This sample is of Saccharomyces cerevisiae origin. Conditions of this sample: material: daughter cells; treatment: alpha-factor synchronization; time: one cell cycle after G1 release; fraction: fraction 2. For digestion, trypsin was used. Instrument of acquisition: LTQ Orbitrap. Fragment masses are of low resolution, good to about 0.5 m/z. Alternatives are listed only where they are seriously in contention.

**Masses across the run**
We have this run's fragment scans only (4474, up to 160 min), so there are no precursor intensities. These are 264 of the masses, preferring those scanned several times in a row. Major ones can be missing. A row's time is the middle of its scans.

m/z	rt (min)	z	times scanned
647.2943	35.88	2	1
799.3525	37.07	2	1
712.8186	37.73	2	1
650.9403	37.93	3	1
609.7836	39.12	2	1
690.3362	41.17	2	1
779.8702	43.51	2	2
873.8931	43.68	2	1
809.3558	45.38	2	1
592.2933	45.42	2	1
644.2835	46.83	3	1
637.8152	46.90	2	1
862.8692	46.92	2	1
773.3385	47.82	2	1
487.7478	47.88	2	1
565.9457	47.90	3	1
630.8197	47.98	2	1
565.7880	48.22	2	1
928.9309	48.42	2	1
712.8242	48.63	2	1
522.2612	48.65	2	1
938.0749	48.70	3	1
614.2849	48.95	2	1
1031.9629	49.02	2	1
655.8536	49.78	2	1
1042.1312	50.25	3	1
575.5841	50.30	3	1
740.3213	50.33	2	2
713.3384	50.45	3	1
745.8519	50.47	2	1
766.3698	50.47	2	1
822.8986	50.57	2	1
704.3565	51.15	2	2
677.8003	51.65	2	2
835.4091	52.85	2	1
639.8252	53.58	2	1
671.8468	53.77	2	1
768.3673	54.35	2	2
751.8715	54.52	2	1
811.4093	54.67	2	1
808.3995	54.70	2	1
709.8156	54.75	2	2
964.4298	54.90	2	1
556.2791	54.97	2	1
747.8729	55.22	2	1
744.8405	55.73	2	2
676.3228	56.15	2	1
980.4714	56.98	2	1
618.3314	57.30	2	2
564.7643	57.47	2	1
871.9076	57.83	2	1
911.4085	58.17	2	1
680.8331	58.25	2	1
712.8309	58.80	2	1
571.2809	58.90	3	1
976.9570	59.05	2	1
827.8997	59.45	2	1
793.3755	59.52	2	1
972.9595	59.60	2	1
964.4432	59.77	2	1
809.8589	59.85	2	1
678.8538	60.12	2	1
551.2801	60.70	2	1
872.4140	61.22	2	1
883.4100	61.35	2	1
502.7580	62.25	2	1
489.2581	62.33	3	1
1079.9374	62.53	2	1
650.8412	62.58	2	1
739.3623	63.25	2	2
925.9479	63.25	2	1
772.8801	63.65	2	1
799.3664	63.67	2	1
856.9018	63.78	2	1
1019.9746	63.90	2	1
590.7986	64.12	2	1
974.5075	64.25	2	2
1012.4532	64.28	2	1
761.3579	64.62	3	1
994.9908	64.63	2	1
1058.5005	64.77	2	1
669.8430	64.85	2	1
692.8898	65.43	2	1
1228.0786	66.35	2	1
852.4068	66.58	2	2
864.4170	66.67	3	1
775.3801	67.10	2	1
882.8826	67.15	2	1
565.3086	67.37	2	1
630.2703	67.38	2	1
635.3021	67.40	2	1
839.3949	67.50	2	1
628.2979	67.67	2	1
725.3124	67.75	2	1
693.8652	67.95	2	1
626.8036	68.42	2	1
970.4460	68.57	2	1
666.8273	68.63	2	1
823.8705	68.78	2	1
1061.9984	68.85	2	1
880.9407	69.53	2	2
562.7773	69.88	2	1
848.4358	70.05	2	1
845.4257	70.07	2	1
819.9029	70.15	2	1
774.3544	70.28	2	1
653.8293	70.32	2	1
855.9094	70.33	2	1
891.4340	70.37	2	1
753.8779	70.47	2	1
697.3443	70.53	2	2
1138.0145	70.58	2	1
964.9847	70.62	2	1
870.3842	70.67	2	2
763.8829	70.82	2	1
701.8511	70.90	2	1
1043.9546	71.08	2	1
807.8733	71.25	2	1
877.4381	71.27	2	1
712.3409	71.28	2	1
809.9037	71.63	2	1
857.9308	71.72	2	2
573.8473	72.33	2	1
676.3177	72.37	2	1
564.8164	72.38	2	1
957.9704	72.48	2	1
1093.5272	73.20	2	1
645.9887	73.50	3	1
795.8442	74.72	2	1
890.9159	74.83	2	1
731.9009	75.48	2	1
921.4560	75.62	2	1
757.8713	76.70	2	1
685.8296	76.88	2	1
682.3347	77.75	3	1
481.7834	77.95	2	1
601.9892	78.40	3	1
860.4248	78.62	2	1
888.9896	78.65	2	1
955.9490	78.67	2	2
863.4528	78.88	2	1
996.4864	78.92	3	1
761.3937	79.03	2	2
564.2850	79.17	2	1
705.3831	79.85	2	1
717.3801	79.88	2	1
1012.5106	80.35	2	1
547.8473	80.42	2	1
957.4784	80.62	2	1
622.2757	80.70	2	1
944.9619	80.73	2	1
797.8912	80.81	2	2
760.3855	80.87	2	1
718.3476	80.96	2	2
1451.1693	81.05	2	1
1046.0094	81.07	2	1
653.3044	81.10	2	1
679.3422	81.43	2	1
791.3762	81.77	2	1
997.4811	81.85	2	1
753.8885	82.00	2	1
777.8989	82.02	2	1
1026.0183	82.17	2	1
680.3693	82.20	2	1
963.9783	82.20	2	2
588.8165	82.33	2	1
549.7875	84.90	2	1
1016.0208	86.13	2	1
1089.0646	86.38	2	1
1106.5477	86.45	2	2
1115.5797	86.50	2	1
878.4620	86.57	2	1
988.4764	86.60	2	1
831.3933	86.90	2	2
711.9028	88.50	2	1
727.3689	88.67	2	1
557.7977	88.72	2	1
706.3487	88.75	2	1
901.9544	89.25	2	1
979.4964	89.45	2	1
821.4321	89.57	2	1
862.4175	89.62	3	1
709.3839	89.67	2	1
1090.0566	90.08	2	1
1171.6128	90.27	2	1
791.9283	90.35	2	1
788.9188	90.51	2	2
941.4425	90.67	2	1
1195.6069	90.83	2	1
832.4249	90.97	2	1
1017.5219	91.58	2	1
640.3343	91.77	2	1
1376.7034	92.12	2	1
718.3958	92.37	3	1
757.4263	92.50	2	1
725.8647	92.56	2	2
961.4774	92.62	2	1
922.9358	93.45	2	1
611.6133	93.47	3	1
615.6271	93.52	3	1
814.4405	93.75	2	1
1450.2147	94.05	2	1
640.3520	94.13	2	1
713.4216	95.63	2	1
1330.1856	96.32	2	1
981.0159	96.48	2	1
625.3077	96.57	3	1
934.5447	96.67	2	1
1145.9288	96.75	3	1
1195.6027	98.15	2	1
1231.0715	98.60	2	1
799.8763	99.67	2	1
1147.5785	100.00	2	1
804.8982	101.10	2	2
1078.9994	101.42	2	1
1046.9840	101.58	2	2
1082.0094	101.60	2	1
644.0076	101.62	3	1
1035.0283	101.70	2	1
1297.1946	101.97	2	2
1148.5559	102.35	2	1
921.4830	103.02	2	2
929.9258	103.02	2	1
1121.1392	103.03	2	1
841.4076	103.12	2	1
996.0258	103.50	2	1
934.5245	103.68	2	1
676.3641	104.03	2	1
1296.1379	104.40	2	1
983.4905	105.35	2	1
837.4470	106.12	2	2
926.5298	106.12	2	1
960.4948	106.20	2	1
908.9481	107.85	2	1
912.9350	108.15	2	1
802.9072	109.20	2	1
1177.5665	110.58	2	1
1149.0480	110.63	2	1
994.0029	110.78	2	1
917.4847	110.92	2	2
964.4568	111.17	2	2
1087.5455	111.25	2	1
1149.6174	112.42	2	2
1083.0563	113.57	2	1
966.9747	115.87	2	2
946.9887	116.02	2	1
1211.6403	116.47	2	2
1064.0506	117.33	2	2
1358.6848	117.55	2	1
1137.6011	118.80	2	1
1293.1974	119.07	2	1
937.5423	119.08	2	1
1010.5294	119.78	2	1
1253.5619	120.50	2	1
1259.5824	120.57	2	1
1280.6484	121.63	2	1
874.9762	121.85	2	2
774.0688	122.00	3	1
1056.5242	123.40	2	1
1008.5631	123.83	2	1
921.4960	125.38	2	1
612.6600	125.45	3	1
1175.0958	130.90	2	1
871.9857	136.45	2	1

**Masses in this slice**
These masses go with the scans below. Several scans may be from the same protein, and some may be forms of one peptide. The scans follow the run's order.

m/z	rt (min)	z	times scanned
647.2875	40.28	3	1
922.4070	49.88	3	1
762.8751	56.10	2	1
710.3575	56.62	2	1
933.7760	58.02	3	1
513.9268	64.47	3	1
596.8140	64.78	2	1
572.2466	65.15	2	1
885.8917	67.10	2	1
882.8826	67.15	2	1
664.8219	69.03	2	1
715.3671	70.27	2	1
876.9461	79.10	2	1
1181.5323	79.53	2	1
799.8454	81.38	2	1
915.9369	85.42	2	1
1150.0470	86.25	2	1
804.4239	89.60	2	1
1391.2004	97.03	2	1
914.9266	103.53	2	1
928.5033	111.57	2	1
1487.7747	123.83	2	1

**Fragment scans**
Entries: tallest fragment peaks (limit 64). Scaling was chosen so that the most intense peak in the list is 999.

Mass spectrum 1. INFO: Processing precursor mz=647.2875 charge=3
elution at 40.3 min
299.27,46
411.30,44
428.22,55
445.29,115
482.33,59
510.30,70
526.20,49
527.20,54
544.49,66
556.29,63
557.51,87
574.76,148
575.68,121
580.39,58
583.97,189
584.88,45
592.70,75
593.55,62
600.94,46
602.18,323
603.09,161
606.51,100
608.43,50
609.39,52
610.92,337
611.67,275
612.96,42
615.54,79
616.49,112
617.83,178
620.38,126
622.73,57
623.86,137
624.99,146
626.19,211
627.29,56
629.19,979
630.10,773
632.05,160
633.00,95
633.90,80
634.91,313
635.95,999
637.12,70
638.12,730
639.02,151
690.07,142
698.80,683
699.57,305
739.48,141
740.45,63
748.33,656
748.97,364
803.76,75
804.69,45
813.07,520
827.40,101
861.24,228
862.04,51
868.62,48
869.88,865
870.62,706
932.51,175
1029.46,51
Interpreted peaks: [(827.40, "y7"), (1029.46, "y9 +SD"), (583.97, "y10++ +H"), (698.80, "y12++ +TE"), (748.33, "y13++ +V"), (813.07, "y14++ +E"), (869.88, "y15++ +N"), (445.29, "b4"), (557.51, "b10++"), (600.94, "b11++ +S"), (739.48, "y13-H2O++"), (428.22, "b4-NH3"), (526.20, "b5-H2O"), (527.20, "b5-NH3")]
Candidate sequences:
- SNNEVTEHSDSEDLTEK(+6) | 99%
Source protein: Altered inheritance of mitochondria protein 21 (AIM21, P40563)

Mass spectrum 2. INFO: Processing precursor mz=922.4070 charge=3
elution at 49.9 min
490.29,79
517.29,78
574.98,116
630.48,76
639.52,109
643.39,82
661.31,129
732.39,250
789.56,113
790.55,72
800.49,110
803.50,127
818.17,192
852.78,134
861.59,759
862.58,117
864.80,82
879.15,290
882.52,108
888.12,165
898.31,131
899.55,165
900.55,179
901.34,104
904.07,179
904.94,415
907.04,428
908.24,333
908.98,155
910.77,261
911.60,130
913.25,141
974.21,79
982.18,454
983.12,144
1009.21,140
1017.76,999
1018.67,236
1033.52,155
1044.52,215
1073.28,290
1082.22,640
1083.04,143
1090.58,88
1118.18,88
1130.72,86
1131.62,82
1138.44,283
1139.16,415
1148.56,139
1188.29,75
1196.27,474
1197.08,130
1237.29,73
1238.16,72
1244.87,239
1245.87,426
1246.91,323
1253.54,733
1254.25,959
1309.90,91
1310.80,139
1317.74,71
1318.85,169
Interpreted peaks: [(661.31, "y5"), (789.56, "y6 +K"), (1033.52, "y8 +DE"), (517.29, "y8++"), (1148.56, "y9 +D"), (639.52, "y10++ +E"), (818.17, "y13++ +NNE"), (861.59, "y14++ +S"), (982.18, "y16++ +IQ"), (1017.76, "y17++ +A"), (1082.22, "y18++ +E"), (1138.44, "y19++ +L"), (1196.27, "y20++ +D"), (1253.54, "y21++ +D"), (1317.74, "y22++ +K"), (490.29, "b4"), (732.39, "b6 +LE"), (803.50, "b7 +A"), (1044.52, "b9 +IQ"), (643.39, "y5-H2O"), (900.55, "y7-H2O"), (899.55, "b8-NH3"), (800.49, "b14-H2O++"), (1237.29, "b21-H2O++"), (574.98, "y9++ or y14+++"), (1245.87, "b21++ or b11"), (790.55, "y6 13C")]
Candidate sequences:
- MKDDLEAIQSNNEEDDEKEQEQK | 99%
Source protein: Ubiquitin carboxyl-terminal hydrolase 1 (UBP1, P25037)

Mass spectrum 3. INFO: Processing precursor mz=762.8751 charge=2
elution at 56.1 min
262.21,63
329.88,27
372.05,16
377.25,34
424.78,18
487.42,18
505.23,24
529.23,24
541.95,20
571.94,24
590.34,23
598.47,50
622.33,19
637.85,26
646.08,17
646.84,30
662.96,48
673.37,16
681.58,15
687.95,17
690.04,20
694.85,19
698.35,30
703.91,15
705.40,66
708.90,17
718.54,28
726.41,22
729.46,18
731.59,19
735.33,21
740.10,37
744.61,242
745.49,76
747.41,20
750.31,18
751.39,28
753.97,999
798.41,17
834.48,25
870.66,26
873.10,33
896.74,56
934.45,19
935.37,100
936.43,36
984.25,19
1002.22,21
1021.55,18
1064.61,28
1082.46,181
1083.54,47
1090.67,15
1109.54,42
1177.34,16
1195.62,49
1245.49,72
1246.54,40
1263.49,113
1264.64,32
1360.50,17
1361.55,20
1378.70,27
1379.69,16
Interpreted peaks: [(262.21, "y2 +DK"), (377.25, "y3 +D"), (505.23, "y4 +K"), (705.40, "y6 +TV"), (834.48, "y7 +E"), (935.37, "y8 +T"), (1082.46, "y9 +F"), (1195.62, "y10 +I"), (598.47, "y10++"), (662.96, "y11++ +E"), (698.35, "y12++ +A"), (590.34, "b5"), (1263.49, "b11"), (1064.61, "y9-H2O"), (1245.49, "b11-H2O"), (1361.55, "b12-NH3"), (753.97, "prec-H2O++"), (936.43, "y8 13C"), (1083.54, "y9 13C"), (1264.64, "b11 13C")]
Candidate sequences:
- EAEIFTETVKDDK | 99%
Source protein: BEM1-interacting protein 2 (BOI2, P39969)

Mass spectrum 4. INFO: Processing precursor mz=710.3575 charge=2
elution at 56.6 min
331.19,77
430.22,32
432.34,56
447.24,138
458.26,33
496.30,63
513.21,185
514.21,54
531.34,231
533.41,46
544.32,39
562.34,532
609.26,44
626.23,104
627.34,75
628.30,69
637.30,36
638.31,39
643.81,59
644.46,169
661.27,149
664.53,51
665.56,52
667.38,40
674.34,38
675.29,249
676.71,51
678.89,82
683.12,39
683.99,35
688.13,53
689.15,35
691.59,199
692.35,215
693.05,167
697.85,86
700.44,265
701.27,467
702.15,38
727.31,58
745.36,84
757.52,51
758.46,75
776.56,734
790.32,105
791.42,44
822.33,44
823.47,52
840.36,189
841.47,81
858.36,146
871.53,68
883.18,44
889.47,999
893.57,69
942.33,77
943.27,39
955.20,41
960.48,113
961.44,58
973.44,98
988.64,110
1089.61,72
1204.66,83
Interpreted peaks: [(447.24, "y4"), (562.34, "y5 +D"), (675.29, "y6 +I"), (776.56, "y7 +T"), (889.47, "y8 +I"), (988.64, "y9 +V"), (1089.61, "y10 +T"), (1204.66, "y11 +D"), (331.19, "b3 +TND"), (432.34, "b4 +T"), (531.34, "b5 +V"), (644.46, "b6 +I"), (745.36, "b7 +T"), (858.36, "b8 +I"), (973.44, "b9 +D"), (430.22, "y4-NH3"), (544.32, "y5-H2O"), (758.46, "y7-H2O"), (871.53, "y8-H2O"), (513.21, "b5-H2O"), (626.23, "b6-H2O"), (727.31, "b7-H2O"), (840.36, "b8-H2O"), (701.27, "prec-H2O++")]
Candidate sequences:
- TNDTVITIDGNTR | 99%
Source protein: Transcription initiation factor IIE subunit beta (TFA2, P36145)

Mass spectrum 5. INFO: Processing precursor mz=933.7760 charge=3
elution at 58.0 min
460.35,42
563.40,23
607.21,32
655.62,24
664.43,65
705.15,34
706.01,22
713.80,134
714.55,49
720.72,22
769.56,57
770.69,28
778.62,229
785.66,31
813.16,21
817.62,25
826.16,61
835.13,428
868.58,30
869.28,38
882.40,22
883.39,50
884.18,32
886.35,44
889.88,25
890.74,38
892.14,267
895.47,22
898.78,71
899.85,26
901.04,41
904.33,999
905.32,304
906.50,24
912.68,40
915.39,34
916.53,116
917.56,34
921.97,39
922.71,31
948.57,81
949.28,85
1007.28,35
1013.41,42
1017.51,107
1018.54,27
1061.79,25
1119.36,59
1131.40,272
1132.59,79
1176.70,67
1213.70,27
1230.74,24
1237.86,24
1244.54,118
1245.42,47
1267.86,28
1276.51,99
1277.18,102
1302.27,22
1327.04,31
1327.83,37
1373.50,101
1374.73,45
Interpreted peaks: [(904.33, "y8"), (1017.51, "y9 +I"), (1131.40, "y10 +N"), (1244.54, "y11 +I"), (1373.50, "y12 +E"), (1302.27, "y23++"), (1013.41, "b9"), (1213.70, "b11 +AE"), (664.43, "b12++ +N"), (713.80, "b13++ +V"), (778.62, "b14++ +E"), (835.13, "b15++ +I"), (892.14, "b16++ +N"), (948.57, "b17++ +I"), (1176.70, "b21++"), (1276.51, "b23++ +AE"), (1327.04, "b24++ +T"), (886.35, "y8-H2O"), (905.32, "y8 13C"), (1018.54, "y9 13C"), (1132.59, "y10 13C"), (1245.42, "y11 13C")]
Candidate sequences:
- VPESNKKDDAENVEINIPEDDAETK | 99%
Source protein: Small glutamine-rich tetratricopeptide repeat-containing protein 2 (SGT2, Q12118)

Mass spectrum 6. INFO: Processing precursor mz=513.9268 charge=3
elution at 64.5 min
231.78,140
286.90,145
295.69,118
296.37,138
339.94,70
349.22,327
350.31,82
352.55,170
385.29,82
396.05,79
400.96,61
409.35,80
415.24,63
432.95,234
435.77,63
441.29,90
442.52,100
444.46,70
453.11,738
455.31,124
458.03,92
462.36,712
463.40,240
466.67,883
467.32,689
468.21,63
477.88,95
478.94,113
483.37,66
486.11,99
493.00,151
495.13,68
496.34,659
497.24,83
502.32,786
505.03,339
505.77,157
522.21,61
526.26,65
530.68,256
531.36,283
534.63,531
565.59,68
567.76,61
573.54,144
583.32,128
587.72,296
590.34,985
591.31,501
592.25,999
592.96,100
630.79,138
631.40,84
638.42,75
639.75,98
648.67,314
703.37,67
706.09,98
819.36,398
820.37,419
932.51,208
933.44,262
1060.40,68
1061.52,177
Interpreted peaks: [(349.22, "y3 +SDK"), (462.36, "y4 +I"), (231.78, "y4++"), (590.34, "y5 +Q"), (295.69, "y5++"), (703.37, "y6 +I"), (352.55, "y6++"), (534.63, "y9++ +NHL"), (592.25, "y10++ +D"), (648.67, "y11++ +L"), (432.95, "y11+++"), (706.09, "y12++ +D"), (444.46, "y4-H2O"), (455.31, "b4-H2O"), (932.51, "b8-H2O"), (350.31, "y3 13C"), (463.40, "y4 13C"), (591.31, "y5 13C")]
Candidate sequences:
- EDLDNHLIQISDK | 99%
Source protein: Protein GCN20 (GCN20, P43535)

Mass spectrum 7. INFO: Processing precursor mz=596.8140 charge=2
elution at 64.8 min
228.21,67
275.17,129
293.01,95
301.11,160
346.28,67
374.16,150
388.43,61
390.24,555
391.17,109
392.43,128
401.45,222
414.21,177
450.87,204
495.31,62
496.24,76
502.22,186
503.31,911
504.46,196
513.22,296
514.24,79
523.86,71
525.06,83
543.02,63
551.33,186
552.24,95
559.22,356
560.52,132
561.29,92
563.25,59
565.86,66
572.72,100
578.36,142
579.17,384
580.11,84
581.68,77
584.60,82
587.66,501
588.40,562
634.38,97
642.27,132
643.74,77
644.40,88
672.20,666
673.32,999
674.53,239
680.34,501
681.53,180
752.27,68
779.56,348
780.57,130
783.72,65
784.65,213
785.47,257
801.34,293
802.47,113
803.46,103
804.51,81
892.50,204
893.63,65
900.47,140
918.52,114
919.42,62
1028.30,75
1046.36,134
Interpreted peaks: [(275.17, "y2 +QK"), (388.43, "y3 +I"), (551.33, "y4 +Y"), (680.34, "y5 +E"), (779.56, "y6 +V"), (390.24, "y6++"), (892.50, "y7 +L"), (301.11, "b3 +DGQ"), (414.21, "b4 +L"), (513.22, "b5 +V"), (642.27, "b6 +E"), (918.52, "b8 +YI"), (1046.36, "b9 +Q"), (495.31, "b5-H2O"), (496.24, "b5-NH3"), (900.47, "b8-H2O"), (587.66, "prec-H2O++"), (514.24, "b5 13C"), (681.53, "y5 13C"), (780.57, "y6 13C"), (893.63, "y7 13C"), (919.42, "b8 13C")]
Candidate sequences:
- DGQLVEYIQK | 99%
Source protein: D-arabinose 1-dehydrogenase (ARA2, Q04212)

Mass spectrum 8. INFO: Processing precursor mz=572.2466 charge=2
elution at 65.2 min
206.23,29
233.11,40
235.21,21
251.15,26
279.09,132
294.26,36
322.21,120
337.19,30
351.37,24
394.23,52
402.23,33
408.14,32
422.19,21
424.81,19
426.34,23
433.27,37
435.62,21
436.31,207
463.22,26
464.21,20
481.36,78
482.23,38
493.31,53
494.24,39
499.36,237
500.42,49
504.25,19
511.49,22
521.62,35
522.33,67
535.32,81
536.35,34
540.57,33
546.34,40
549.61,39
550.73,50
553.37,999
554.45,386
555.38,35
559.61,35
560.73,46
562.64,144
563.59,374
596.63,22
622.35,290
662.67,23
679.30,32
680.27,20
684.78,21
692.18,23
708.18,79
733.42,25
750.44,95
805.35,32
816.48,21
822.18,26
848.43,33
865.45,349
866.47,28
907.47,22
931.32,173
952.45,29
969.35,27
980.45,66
Interpreted peaks: [(322.21, "y2 +FR"), (436.31, "y3 +N"), (622.35, "y4 +W"), (750.44, "y5 +Q"), (865.45, "y6 +D"), (433.27, "y6++"), (980.45, "y7 +D"), (279.09, "b2 +YD"), (394.23, "b3 +D"), (522.33, "b4 +Q"), (969.35, "b7 +WNF"), (733.42, "y5-NH3"), (848.43, "y6-NH3"), (504.25, "b4-H2O"), (805.35, "b6-NH3"), (952.45, "b7-NH3"), (251.15, "a2"), (563.59, "prec-H2O++"), (866.47, "y6 13C")]
Candidate sequences:
- YDDQWNFR | 99%
Source protein: 5-oxoprolinase (OXP1, P28273)

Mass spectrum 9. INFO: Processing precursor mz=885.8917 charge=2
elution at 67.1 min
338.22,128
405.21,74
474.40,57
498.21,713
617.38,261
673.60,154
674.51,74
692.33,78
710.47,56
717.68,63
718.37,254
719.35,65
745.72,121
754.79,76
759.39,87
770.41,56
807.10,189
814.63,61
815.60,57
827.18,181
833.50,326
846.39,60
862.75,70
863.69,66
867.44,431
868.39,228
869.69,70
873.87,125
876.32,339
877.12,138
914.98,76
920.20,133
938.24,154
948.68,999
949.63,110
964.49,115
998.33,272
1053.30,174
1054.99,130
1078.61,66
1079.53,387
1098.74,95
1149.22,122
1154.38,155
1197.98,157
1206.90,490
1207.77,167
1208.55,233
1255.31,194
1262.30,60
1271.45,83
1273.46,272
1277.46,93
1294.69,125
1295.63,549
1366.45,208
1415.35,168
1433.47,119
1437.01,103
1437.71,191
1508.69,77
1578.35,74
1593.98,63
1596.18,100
Interpreted peaks: [(617.38, "y4"), (718.37, "y5 +T"), (833.50, "y6 +D"), (964.49, "y7 +M"), (1079.53, "y8 +D"), (1208.55, "y9 +E"), (1295.63, "y10 +S"), (1366.45, "y11 +A"), (1437.71, "y12 +A"), (1508.69, "y13 +A"), (754.79, "y13++"), (405.21, "b4"), (692.33, "b7 +ASE"), (938.24, "b9 +DM"), (1053.30, "b10 +D"), (1154.38, "b11 +T"), (1277.46, "y10-H2O"), (710.47, "y12-H2O++")]
Candidate sequences:
- VYAAASEDMDTLC(cam)YR(+6) | 99%
Source protein: Flap endonuclease 1 (RAD27, P26793)

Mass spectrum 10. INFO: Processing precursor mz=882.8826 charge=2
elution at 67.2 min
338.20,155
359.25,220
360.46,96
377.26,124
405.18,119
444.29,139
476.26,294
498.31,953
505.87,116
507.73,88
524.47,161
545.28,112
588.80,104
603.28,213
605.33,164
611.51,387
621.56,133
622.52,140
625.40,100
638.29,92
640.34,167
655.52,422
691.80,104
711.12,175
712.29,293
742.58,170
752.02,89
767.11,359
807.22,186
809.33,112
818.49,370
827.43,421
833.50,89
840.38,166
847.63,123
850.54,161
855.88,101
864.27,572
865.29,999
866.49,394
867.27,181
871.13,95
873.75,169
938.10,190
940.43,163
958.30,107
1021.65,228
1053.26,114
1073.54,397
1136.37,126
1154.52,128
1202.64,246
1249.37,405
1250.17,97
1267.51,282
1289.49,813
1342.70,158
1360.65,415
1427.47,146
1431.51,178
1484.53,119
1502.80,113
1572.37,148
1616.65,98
Compared with scan 9, the neutral mass is about 6.02 Da lighter. Recurring here: scan 9's b4, b10 and b11. Moved by the same mass: that scan's y4 to 611.51, y5 to 712.29, y6 to 827.43, y7 to 958.30, y8 to 1073.54.
Interpreted peaks: [(338.20, "y2 +YR"), (498.31, "y3 +C(cam)"), (611.51, "y4 +L"), (712.29, "y5 +T"), (827.43, "y6 +D"), (958.30, "y7 +M"), (1073.54, "y8 +D"), (1202.64, "y9 +E"), (1289.49, "y10 +S"), (1360.65, "y11 +A"), (1431.51, "y12 +A"), (1502.80, "y13 +A"), (752.02, "y13++"), (833.50, "y14++ +Y"), (405.18, "b4"), (476.26, "b5 +A"), (807.22, "b8 +SED"), (1053.26, "b10 +MD"), (1154.52, "b11 +T"), (1267.51, "b12 +L"), (1427.47, "b13 +C(cam)"), (809.33, "y6-H2O"), (940.43, "y7-H2O"), (1484.53, "y13-H2O"), (545.28, "b6-H2O"), (1136.37, "b11-H2O"), (377.26, "a4"), (873.75, "prec-H2O++")]
Candidate sequences:
- VYAAASEDMDTLC(cam)YR | 99%
Source protein: Flap endonuclease 1 (RAD27, P26793)

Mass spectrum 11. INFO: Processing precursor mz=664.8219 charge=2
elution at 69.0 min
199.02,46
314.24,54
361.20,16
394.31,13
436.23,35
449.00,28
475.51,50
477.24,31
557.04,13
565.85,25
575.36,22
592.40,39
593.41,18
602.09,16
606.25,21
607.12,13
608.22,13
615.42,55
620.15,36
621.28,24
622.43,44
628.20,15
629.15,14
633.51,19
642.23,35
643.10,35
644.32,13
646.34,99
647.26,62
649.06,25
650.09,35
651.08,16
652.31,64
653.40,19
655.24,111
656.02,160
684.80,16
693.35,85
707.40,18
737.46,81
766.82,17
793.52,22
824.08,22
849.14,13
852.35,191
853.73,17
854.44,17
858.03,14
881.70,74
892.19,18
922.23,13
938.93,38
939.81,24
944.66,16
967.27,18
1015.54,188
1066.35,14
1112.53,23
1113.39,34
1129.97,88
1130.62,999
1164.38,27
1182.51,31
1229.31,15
Interpreted peaks: [(475.51, "y4"), (622.43, "y5 +F"), (737.46, "y6 +D"), (852.35, "y7 +D"), (1015.54, "y8 +Y"), (1130.62, "y9 +D"), (565.85, "y9++"), (615.42, "y10++ +V"), (199.02, "b2 +VV"), (314.24, "b3 +D"), (477.24, "b4 +Y"), (592.40, "b5 +D"), (1182.51, "b10"), (1112.53, "y9-H2O"), (656.02, "prec-H2O++"), (593.41, "b5 13C")]
Candidate sequences:
- VVDYDDFNTLK | 99%
Source protein: Protein AST2 (AST2, P39945)

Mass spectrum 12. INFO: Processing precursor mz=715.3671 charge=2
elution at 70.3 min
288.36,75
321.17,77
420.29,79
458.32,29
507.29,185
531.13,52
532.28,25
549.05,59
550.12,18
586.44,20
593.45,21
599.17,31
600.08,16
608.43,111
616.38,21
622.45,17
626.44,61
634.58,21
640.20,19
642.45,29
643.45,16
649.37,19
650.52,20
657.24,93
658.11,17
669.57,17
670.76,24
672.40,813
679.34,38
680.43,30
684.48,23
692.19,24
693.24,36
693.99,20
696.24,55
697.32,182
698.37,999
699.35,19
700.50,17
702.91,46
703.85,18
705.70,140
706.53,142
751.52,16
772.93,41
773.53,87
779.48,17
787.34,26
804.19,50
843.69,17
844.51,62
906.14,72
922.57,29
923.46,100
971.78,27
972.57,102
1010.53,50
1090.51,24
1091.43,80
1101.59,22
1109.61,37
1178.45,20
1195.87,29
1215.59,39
Interpreted peaks: [(626.44, "y6"), (773.53, "y7 +F"), (844.51, "y8 +A"), (972.57, "y9 +Q"), (1101.59, "y10 +E"), (1215.59, "y11 +N"), (458.32, "b4"), (586.44, "b5 +Q"), (657.24, "b6 +A"), (804.19, "b7 +F"), (787.34, "b7-NH3"), (608.43, "y11++ or y6-H2O"), (706.53, "prec-H2O++"), (658.11, "b6 13C")]
Candidate sequences:
- DVNEQAFLSVSSK(+6) | 99%
Source protein: FACT complex subunit SPT16 (SPT16, P32558)

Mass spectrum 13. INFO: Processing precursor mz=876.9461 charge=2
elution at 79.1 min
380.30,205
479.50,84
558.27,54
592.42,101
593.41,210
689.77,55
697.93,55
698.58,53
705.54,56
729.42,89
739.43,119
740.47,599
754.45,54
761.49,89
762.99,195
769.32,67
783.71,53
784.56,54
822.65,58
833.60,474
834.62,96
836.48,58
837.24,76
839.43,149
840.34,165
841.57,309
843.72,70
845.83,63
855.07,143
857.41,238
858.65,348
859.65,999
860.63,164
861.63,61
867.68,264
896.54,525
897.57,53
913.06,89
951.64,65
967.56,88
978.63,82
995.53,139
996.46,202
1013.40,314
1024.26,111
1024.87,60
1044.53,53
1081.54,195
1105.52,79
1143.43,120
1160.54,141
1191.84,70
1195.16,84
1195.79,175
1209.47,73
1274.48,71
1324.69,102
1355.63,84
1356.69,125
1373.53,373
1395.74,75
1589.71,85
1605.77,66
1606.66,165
Interpreted peaks: [(380.30, "y3 +NLK(+6)"), (479.50, "y4 +V"), (593.41, "y5 +N"), (740.47, "y6 +F"), (896.54, "y8 +GV"), (967.56, "y9 +A"), (1081.54, "y11 +GG"), (1195.79, "y12 +N"), (1324.69, "y13 +E"), (1395.74, "y14 +A"), (698.58, "y14++"), (762.99, "y15++ +E"), (558.27, "b5"), (729.42, "b7 +NG"), (857.41, "b9 +GA"), (1013.40, "b11 +GV"), (1160.54, "b12 +F"), (1274.48, "b13 +N"), (1373.53, "b14 +V"), (822.65, "y7-NH3"), (769.32, "b8-NH3"), (840.34, "b9-NH3"), (995.53, "b11-H2O"), (996.46, "b11-NH3"), (1143.43, "b12-NH3"), (1355.63, "b14-H2O"), (1356.69, "b14-NH3"), (839.43, "y7 or b9-H2O"), (897.57, "y8 13C")]
Candidate sequences:
- DIEAENGGAGVFNVNLK(+6) | 99%
Source protein: Nucleolar GTP-binding protein 1 (NOG1, Q02892)

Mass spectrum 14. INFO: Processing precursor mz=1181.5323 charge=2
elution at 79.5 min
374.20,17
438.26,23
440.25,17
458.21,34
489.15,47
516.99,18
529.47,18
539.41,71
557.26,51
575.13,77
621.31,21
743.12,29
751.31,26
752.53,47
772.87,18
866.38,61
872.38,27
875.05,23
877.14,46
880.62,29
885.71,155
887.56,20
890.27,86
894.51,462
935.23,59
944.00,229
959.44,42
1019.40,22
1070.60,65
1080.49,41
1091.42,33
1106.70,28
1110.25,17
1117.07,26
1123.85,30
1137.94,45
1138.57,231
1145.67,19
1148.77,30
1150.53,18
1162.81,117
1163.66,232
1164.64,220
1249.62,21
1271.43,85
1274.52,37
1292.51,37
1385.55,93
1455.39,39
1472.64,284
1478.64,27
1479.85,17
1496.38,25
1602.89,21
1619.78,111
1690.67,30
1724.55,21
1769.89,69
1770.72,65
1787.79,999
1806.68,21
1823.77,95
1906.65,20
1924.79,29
Interpreted peaks: [(438.26, "y4"), (539.41, "y5 +T"), (752.53, "y7 +NV"), (866.38, "y8 +N"), (1070.60, "y10 +GF"), (1271.43, "y12 +SN"), (1385.55, "y13 +N"), (1472.64, "y14 +S"), (1619.78, "y15 +F"), (1690.67, "y16 +A"), (1787.79, "y17 +P"), (894.51, "y17++"), (944.00, "y18++ +V"), (1080.49, "y21++ +SAD"), (1137.94, "y22++ +D"), (575.13, "b6"), (743.12, "b8 +PA"), (890.27, "b9 +F"), (1091.42, "b11 +SN"), (1292.51, "b13 +SN"), (1724.55, "b17"), (1823.77, "b18 +V"), (1924.79, "b19 +T"), (621.31, "y6-NH3"), (1769.89, "y17-H2O"), (885.71, "y17-H2O++"), (458.21, "b5-H2O"), (557.26, "b6-H2O"), (872.38, "b9-H2O"), (959.44, "b10-H2O"), (1274.52, "b13-H2O"), (1478.64, "b15-H2O"), (1806.68, "b18-NH3")]
Candidate sequences:
- SDSADVPAFSNSNGFNNVTFGSK | 99%
Source protein: Nucleoporin NUP53 (NUP53, Q03790)

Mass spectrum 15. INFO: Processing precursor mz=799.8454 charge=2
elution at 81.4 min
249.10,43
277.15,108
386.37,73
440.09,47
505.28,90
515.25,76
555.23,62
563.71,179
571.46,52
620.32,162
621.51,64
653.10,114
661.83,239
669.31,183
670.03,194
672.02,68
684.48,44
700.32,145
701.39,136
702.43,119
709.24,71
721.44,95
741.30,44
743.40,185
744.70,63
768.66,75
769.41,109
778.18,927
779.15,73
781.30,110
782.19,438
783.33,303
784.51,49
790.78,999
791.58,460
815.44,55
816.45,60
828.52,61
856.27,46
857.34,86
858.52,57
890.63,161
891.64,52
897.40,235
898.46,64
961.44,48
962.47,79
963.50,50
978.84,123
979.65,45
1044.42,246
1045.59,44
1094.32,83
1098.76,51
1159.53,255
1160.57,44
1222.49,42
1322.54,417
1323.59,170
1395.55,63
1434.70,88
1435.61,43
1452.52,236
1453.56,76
Interpreted peaks: [(505.28, "y4"), (620.32, "y5 +D"), (783.33, "y6 +Y"), (897.40, "y7 +N"), (1044.42, "y8 +F"), (1159.53, "y9 +D"), (1322.54, "y10 +Y"), (661.83, "y10++"), (277.15, "b2 +FE"), (440.09, "b3 +Y"), (555.23, "b4 +D"), (816.45, "b6 +FN"), (1094.32, "b8 +YD"), (1222.49, "b9 +Q"), (1452.52, "b11 +MV"), (961.44, "b7-H2O"), (962.47, "b7-NH3"), (249.10, "a2"), (790.78, "prec-H2O++"), (621.51, "y5 13C"), (784.51, "y6 13C"), (898.46, "y7 13C"), (963.50, "b7-NH3 13C"), (1045.59, "y8 13C"), (1160.57, "y9 13C"), (1323.59, "y10 13C"), (1453.56, "b11 13C")]
Candidate sequences:
- FEYDFNYDQMVK | 99%
Source protein: Ubiquitin carboxyl-terminal hydrolase 15 (UBP15, P50101)

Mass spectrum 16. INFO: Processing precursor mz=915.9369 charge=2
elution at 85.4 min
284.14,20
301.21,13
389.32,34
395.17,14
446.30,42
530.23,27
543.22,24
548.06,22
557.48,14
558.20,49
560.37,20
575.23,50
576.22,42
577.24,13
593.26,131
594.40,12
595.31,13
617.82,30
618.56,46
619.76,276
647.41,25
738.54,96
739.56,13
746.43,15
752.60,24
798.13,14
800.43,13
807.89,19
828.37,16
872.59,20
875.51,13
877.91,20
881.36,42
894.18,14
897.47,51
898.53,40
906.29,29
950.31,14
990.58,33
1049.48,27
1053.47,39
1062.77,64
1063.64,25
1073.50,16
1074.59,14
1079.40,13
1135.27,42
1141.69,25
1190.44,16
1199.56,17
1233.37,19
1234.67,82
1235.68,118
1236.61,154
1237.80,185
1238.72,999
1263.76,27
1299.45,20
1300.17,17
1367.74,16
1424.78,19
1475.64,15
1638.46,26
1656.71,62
Interpreted peaks: [(752.60, "y6"), (881.36, "y7 +E"), (1141.69, "y9 +PY"), (1238.72, "y10 +P"), (619.76, "y10++"), (593.26, "b5"), (389.32, "b3-H2O"), (446.30, "b4-H2O"), (575.23, "b5-H2O"), (594.40, "b5 13C")]
Candidate sequences:
- EYNGEPPYEMVELVR(+6) | 90%
Source protein: Nuclear cap-binding protein complex subunit 1 (STO1, P34160)

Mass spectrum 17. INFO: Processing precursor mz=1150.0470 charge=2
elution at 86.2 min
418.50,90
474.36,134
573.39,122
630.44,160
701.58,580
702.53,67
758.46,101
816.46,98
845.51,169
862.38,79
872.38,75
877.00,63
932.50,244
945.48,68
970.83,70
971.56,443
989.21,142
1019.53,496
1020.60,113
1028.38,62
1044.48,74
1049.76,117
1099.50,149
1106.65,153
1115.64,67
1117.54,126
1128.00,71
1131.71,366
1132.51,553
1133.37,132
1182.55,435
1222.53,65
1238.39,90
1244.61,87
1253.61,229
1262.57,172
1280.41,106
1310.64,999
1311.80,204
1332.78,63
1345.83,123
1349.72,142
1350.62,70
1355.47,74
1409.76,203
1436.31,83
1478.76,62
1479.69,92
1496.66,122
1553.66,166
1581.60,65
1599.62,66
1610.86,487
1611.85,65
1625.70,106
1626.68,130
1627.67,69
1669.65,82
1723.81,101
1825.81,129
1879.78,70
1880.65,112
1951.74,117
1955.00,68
Interpreted peaks: [(474.36, "y4"), (573.39, "y5 +V"), (630.44, "y6 +G"), (758.46, "y7 +Q"), (845.51, "y8 +S"), (932.50, "y9 +S"), (1019.53, "y10 +S"), (1182.55, "y11 +Y"), (1253.61, "y12 +A"), (1310.64, "y13 +G"), (1409.76, "y14 +V"), (1496.66, "y15 +S"), (1553.66, "y16 +G"), (1610.86, "y17 +G"), (1723.81, "y18 +I"), (1106.65, "y22++"), (1117.54, "b12"), (1669.65, "b17"), (1825.81, "b19 +GV"), (1955.00, "b20 +E"), (1478.76, "y15-H2O"), (1479.69, "y15-NH3"), (872.38, "b9-H2O"), (971.56, "b10-H2O"), (1028.38, "b11-H2O"), (1099.50, "b12-H2O"), (1262.57, "b13-H2O"), (1349.72, "b14-H2O"), (862.38, "a9"), (1020.60, "y10 13C"), (1311.80, "y13 13C"), (1611.85, "y17 13C")]
Candidate sequences:
- SLMEDIGGSVGAYSSSQGVEGIR | 99%
Source protein: Alanine aminotransferase, mitochondrial (ALT1, P52893)

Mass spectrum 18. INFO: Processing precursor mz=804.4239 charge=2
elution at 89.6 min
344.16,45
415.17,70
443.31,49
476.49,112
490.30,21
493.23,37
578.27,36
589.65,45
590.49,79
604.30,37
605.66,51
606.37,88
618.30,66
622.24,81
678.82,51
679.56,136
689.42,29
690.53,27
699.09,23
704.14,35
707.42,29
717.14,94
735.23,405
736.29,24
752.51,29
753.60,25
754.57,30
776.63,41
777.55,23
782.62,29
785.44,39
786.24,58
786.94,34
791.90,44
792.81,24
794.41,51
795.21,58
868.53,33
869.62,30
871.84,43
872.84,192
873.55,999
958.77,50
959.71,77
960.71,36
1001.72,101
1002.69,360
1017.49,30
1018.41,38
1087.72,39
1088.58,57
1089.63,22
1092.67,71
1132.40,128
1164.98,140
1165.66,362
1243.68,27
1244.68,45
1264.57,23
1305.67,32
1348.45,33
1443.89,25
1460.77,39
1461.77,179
Interpreted peaks: [(476.49, "y4"), (590.49, "y5 +N"), (776.63, "y6 +W"), (873.55, "y7 +P"), (1002.69, "y8 +E"), (1165.66, "y9 +Y"), (344.16, "b3 +IDD"), (443.31, "b4 +V"), (606.37, "b5 +Y"), (735.23, "b6 +E"), (1018.41, "b8 +PW"), (1132.40, "b9 +N"), (717.14, "b6-H2O"), (415.17, "a4"), (578.27, "a5"), (707.42, "a6"), (736.29, "b6 13C"), (777.55, "y6 13C")]
Candidate sequences:
- IDDVYEPWNPLIK(+6) | 99%
Source protein: Uncharacterized protein YOL098C (YOL098C, Q12496)

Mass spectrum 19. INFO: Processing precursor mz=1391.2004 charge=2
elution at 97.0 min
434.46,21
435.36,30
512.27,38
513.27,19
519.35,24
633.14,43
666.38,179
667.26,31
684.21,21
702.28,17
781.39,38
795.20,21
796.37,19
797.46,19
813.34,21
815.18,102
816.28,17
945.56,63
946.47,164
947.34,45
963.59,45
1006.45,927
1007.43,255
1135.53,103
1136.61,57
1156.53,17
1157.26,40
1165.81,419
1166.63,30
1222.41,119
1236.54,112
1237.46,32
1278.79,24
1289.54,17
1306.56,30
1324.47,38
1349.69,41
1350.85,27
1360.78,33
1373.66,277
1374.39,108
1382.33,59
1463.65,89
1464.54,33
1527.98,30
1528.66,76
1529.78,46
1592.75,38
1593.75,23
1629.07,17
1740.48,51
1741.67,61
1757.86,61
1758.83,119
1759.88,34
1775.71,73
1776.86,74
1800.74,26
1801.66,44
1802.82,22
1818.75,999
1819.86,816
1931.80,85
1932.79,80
Interpreted peaks: [(519.35, "y4"), (666.38, "y5 +F"), (781.39, "y6 +D"), (1006.45, "y8 +PQ"), (1135.53, "y9 +E"), (1236.54, "y10 +T"), (1349.69, "y11 +L"), (1463.65, "y12 +N"), (1592.75, "y13 +E"), (1818.75, "y15 +PE"), (1931.80, "y16 +I"), (1165.81, "y20++"), (1222.41, "y21++ +I"), (1278.79, "y22++ +L"), (963.59, "b9"), (1800.74, "y15-H2O"), (435.36, "b4-NH3"), (945.56, "b9-H2O"), (946.47, "b9-NH3"), (1757.86, "b16-H2O"), (1758.83, "b16-NH3"), (1382.33, "prec-H2O++"), (667.26, "y5 13C"), (947.34, "b9-NH3 13C"), (1007.43, "y8 13C"), (1136.61, "y9 13C"), (1237.46, "y10 13C"), (1350.85, "y11 13C"), (1464.54, "y12 13C"), (1593.75, "y13 13C"), (1759.88, "b16-NH3 13C"), (1819.86, "y15 13C"), (1932.79, "y16 13C")]
Candidate sequences:
- QPLIPTSLIPEENLTEPQDFESQR | 99%
Source protein: Protein translocation protein SEC63 (SEC63, P14906)

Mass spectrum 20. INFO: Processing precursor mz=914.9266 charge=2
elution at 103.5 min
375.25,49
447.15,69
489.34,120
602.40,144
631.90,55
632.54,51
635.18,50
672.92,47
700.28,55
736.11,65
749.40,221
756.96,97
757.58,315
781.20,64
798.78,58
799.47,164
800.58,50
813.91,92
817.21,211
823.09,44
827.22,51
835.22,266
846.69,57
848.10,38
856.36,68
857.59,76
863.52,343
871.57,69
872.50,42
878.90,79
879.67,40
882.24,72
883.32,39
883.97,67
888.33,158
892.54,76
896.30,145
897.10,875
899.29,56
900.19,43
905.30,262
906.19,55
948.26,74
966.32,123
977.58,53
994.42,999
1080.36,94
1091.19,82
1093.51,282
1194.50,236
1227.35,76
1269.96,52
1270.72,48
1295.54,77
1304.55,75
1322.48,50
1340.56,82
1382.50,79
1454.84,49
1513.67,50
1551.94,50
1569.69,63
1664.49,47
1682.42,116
Interpreted peaks: [(375.25, "y3 +DLK"), (489.34, "y4 +N"), (602.40, "y5 +L"), (749.40, "y6 +F"), (863.52, "y7 +N"), (994.42, "y8 +M"), (1093.51, "y9 +V"), (1194.50, "y10 +T"), (1295.54, "y11 +T"), (1382.50, "y12 +S"), (813.91, "y14++ +ED"), (447.15, "b4"), (635.18, "b6 +ST"), (736.11, "b7 +T"), (835.22, "b8 +V"), (966.32, "b9 +M"), (1080.36, "b10 +N"), (1227.35, "b11 +F"), (1340.56, "b12 +L"), (1569.69, "b14 +ND"), (1682.42, "b15 +L"), (817.21, "b8-H2O"), (948.26, "b9-H2O"), (1322.48, "b12-H2O")]
Candidate sequences:
- MAEDSTTVMNFLNDLK | 99%
Source protein: Saccharolysin (PRD1, P25375)

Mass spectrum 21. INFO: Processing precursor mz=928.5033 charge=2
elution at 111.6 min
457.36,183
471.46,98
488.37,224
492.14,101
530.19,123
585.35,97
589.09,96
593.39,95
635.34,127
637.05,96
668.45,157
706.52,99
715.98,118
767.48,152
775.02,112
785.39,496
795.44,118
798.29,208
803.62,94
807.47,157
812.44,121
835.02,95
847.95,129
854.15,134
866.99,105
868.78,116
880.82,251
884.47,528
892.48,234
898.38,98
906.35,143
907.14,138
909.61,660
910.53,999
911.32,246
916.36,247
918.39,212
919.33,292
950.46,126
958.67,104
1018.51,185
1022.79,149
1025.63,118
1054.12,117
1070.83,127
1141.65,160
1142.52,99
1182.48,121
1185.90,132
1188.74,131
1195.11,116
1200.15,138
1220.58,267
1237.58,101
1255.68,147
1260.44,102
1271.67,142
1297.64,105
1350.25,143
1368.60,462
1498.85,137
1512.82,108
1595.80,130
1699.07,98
Interpreted peaks: [(488.37, "y4"), (958.67, "y8"), (1271.67, "y11 +AEI"), (1512.82, "y13 +LQ"), (457.36, "b4"), (585.35, "b5 +Q"), (785.39, "b7 +AE"), (898.38, "b8 +I"), (1255.68, "b11 +DEL"), (1368.60, "b12 +I"), (1595.80, "b14 +NI"), (767.48, "b7-H2O"), (1237.58, "b11-H2O"), (919.33, "prec-H2O++")]
Candidate sequences:
- ITELQAEIDELININK | 99%
Source protein: GTPase-activating protein GYP5 (GYP5, Q12344)

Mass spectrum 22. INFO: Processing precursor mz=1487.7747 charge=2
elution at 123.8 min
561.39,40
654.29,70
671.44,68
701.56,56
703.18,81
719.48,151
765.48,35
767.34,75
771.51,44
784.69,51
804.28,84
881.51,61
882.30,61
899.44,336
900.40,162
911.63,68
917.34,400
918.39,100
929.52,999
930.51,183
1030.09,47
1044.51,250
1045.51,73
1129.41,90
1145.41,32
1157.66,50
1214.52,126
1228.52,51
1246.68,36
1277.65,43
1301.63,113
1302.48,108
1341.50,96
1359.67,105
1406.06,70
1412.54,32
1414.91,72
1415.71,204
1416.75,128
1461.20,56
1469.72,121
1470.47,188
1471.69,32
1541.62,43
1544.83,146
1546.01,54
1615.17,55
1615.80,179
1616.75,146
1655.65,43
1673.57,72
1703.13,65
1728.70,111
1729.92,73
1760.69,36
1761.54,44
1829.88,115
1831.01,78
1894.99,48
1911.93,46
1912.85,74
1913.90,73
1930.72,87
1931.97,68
Interpreted peaks: [(561.39, "y5"), (719.48, "y7 +GT"), (929.52, "y9 +PI"), (1044.51, "y10 +D"), (1157.66, "y11 +L"), (1214.52, "y12 +G"), (1301.63, "y13 +S"), (1415.71, "y14 +N"), (1544.83, "y15 +E"), (1615.80, "y16 +A"), (1728.70, "y17 +L"), (1829.88, "y18 +T"), (703.18, "b7"), (804.28, "b8 +T"), (917.34, "b9 +I"), (1145.41, "b11 +PM"), (1359.67, "b13 +TL"), (1760.69, "b17"), (899.44, "b9-H2O"), (1228.52, "b12-H2O"), (1341.50, "b13-H2O"), (1412.54, "b14-H2O"), (1541.62, "b15-H2O"), (1655.65, "b16-H2O"), (1912.85, "b19-H2O"), (918.39, "b9 13C"), (930.51, "y9 13C"), (1045.51, "y10 13C"), (1302.48, "y13 13C"), (1416.75, "y14 13C"), (1546.01, "y15 13C"), (1616.75, "y16 13C"), (1761.54, "b17 13C"), (1831.01, "y18 13C")]
Candidate sequences:
- GFAQALDTIPMTLAENSGLDPIGTLSTLK | 99%
Source protein: T-complex protein 1 subunit epsilon (CCT5, P40413)

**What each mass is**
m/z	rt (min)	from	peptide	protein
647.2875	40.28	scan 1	SNNEVTEHSDSEDLTEK(+6)	AIM21
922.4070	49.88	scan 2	MKDDLEAIQSNNEEDDEKEQEQK	UBP1
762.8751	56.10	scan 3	EAEIFTETVKDDK	BOI2
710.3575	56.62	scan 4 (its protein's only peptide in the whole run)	TNDTVITIDGNTR	TFA2 (rests on one peptide)
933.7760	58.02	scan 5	VPESNKKDDAENVEINIPEDDAETK	SGT2
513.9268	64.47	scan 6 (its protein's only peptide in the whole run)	EDLDNHLIQISDK	GCN20 (rests on one peptide)
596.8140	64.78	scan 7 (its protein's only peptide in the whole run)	DGQLVEYIQK	ARA2 (rests on one peptide)
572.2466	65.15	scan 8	YDDQWNFR	OXP1
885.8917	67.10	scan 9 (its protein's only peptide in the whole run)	VYAAASEDMDTLC(cam)YR(+6)	RAD27 (rests on one peptide)
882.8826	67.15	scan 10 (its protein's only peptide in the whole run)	VYAAASEDMDTLC(cam)YR	RAD27 (rests on one peptide)
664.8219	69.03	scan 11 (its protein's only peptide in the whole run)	VVDYDDFNTLK	AST2 (rests on one peptide)
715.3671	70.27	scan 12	DVNEQAFLSVSSK(+6)	SPT16
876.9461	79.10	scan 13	DIEAENGGAGVFNVNLK(+6)	NOG1
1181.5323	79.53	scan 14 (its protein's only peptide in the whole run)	SDSADVPAFSNSNGFNNVTFGSK	NUP53 (rests on one peptide)
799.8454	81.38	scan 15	FEYDFNYDQMVK	UBP15
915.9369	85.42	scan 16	EYNGEPPYEMVELVR(+6)	STO1
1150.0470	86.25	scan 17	SLMEDIGGSVGAYSSSQGVEGIR	ALT1
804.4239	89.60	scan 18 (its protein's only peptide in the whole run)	IDDVYEPWNPLIK(+6)	YOL098C (rests on one peptide)
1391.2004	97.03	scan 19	QPLIPTSLIPEENLTEPQDFESQR	SEC63
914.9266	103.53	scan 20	MAEDSTTVMNFLNDLK	PRD1
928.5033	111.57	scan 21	ITELQAEIDELININK	GYP5
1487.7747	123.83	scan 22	GFAQALDTIPMTLAENSGLDPIGTLSTLK	CCT5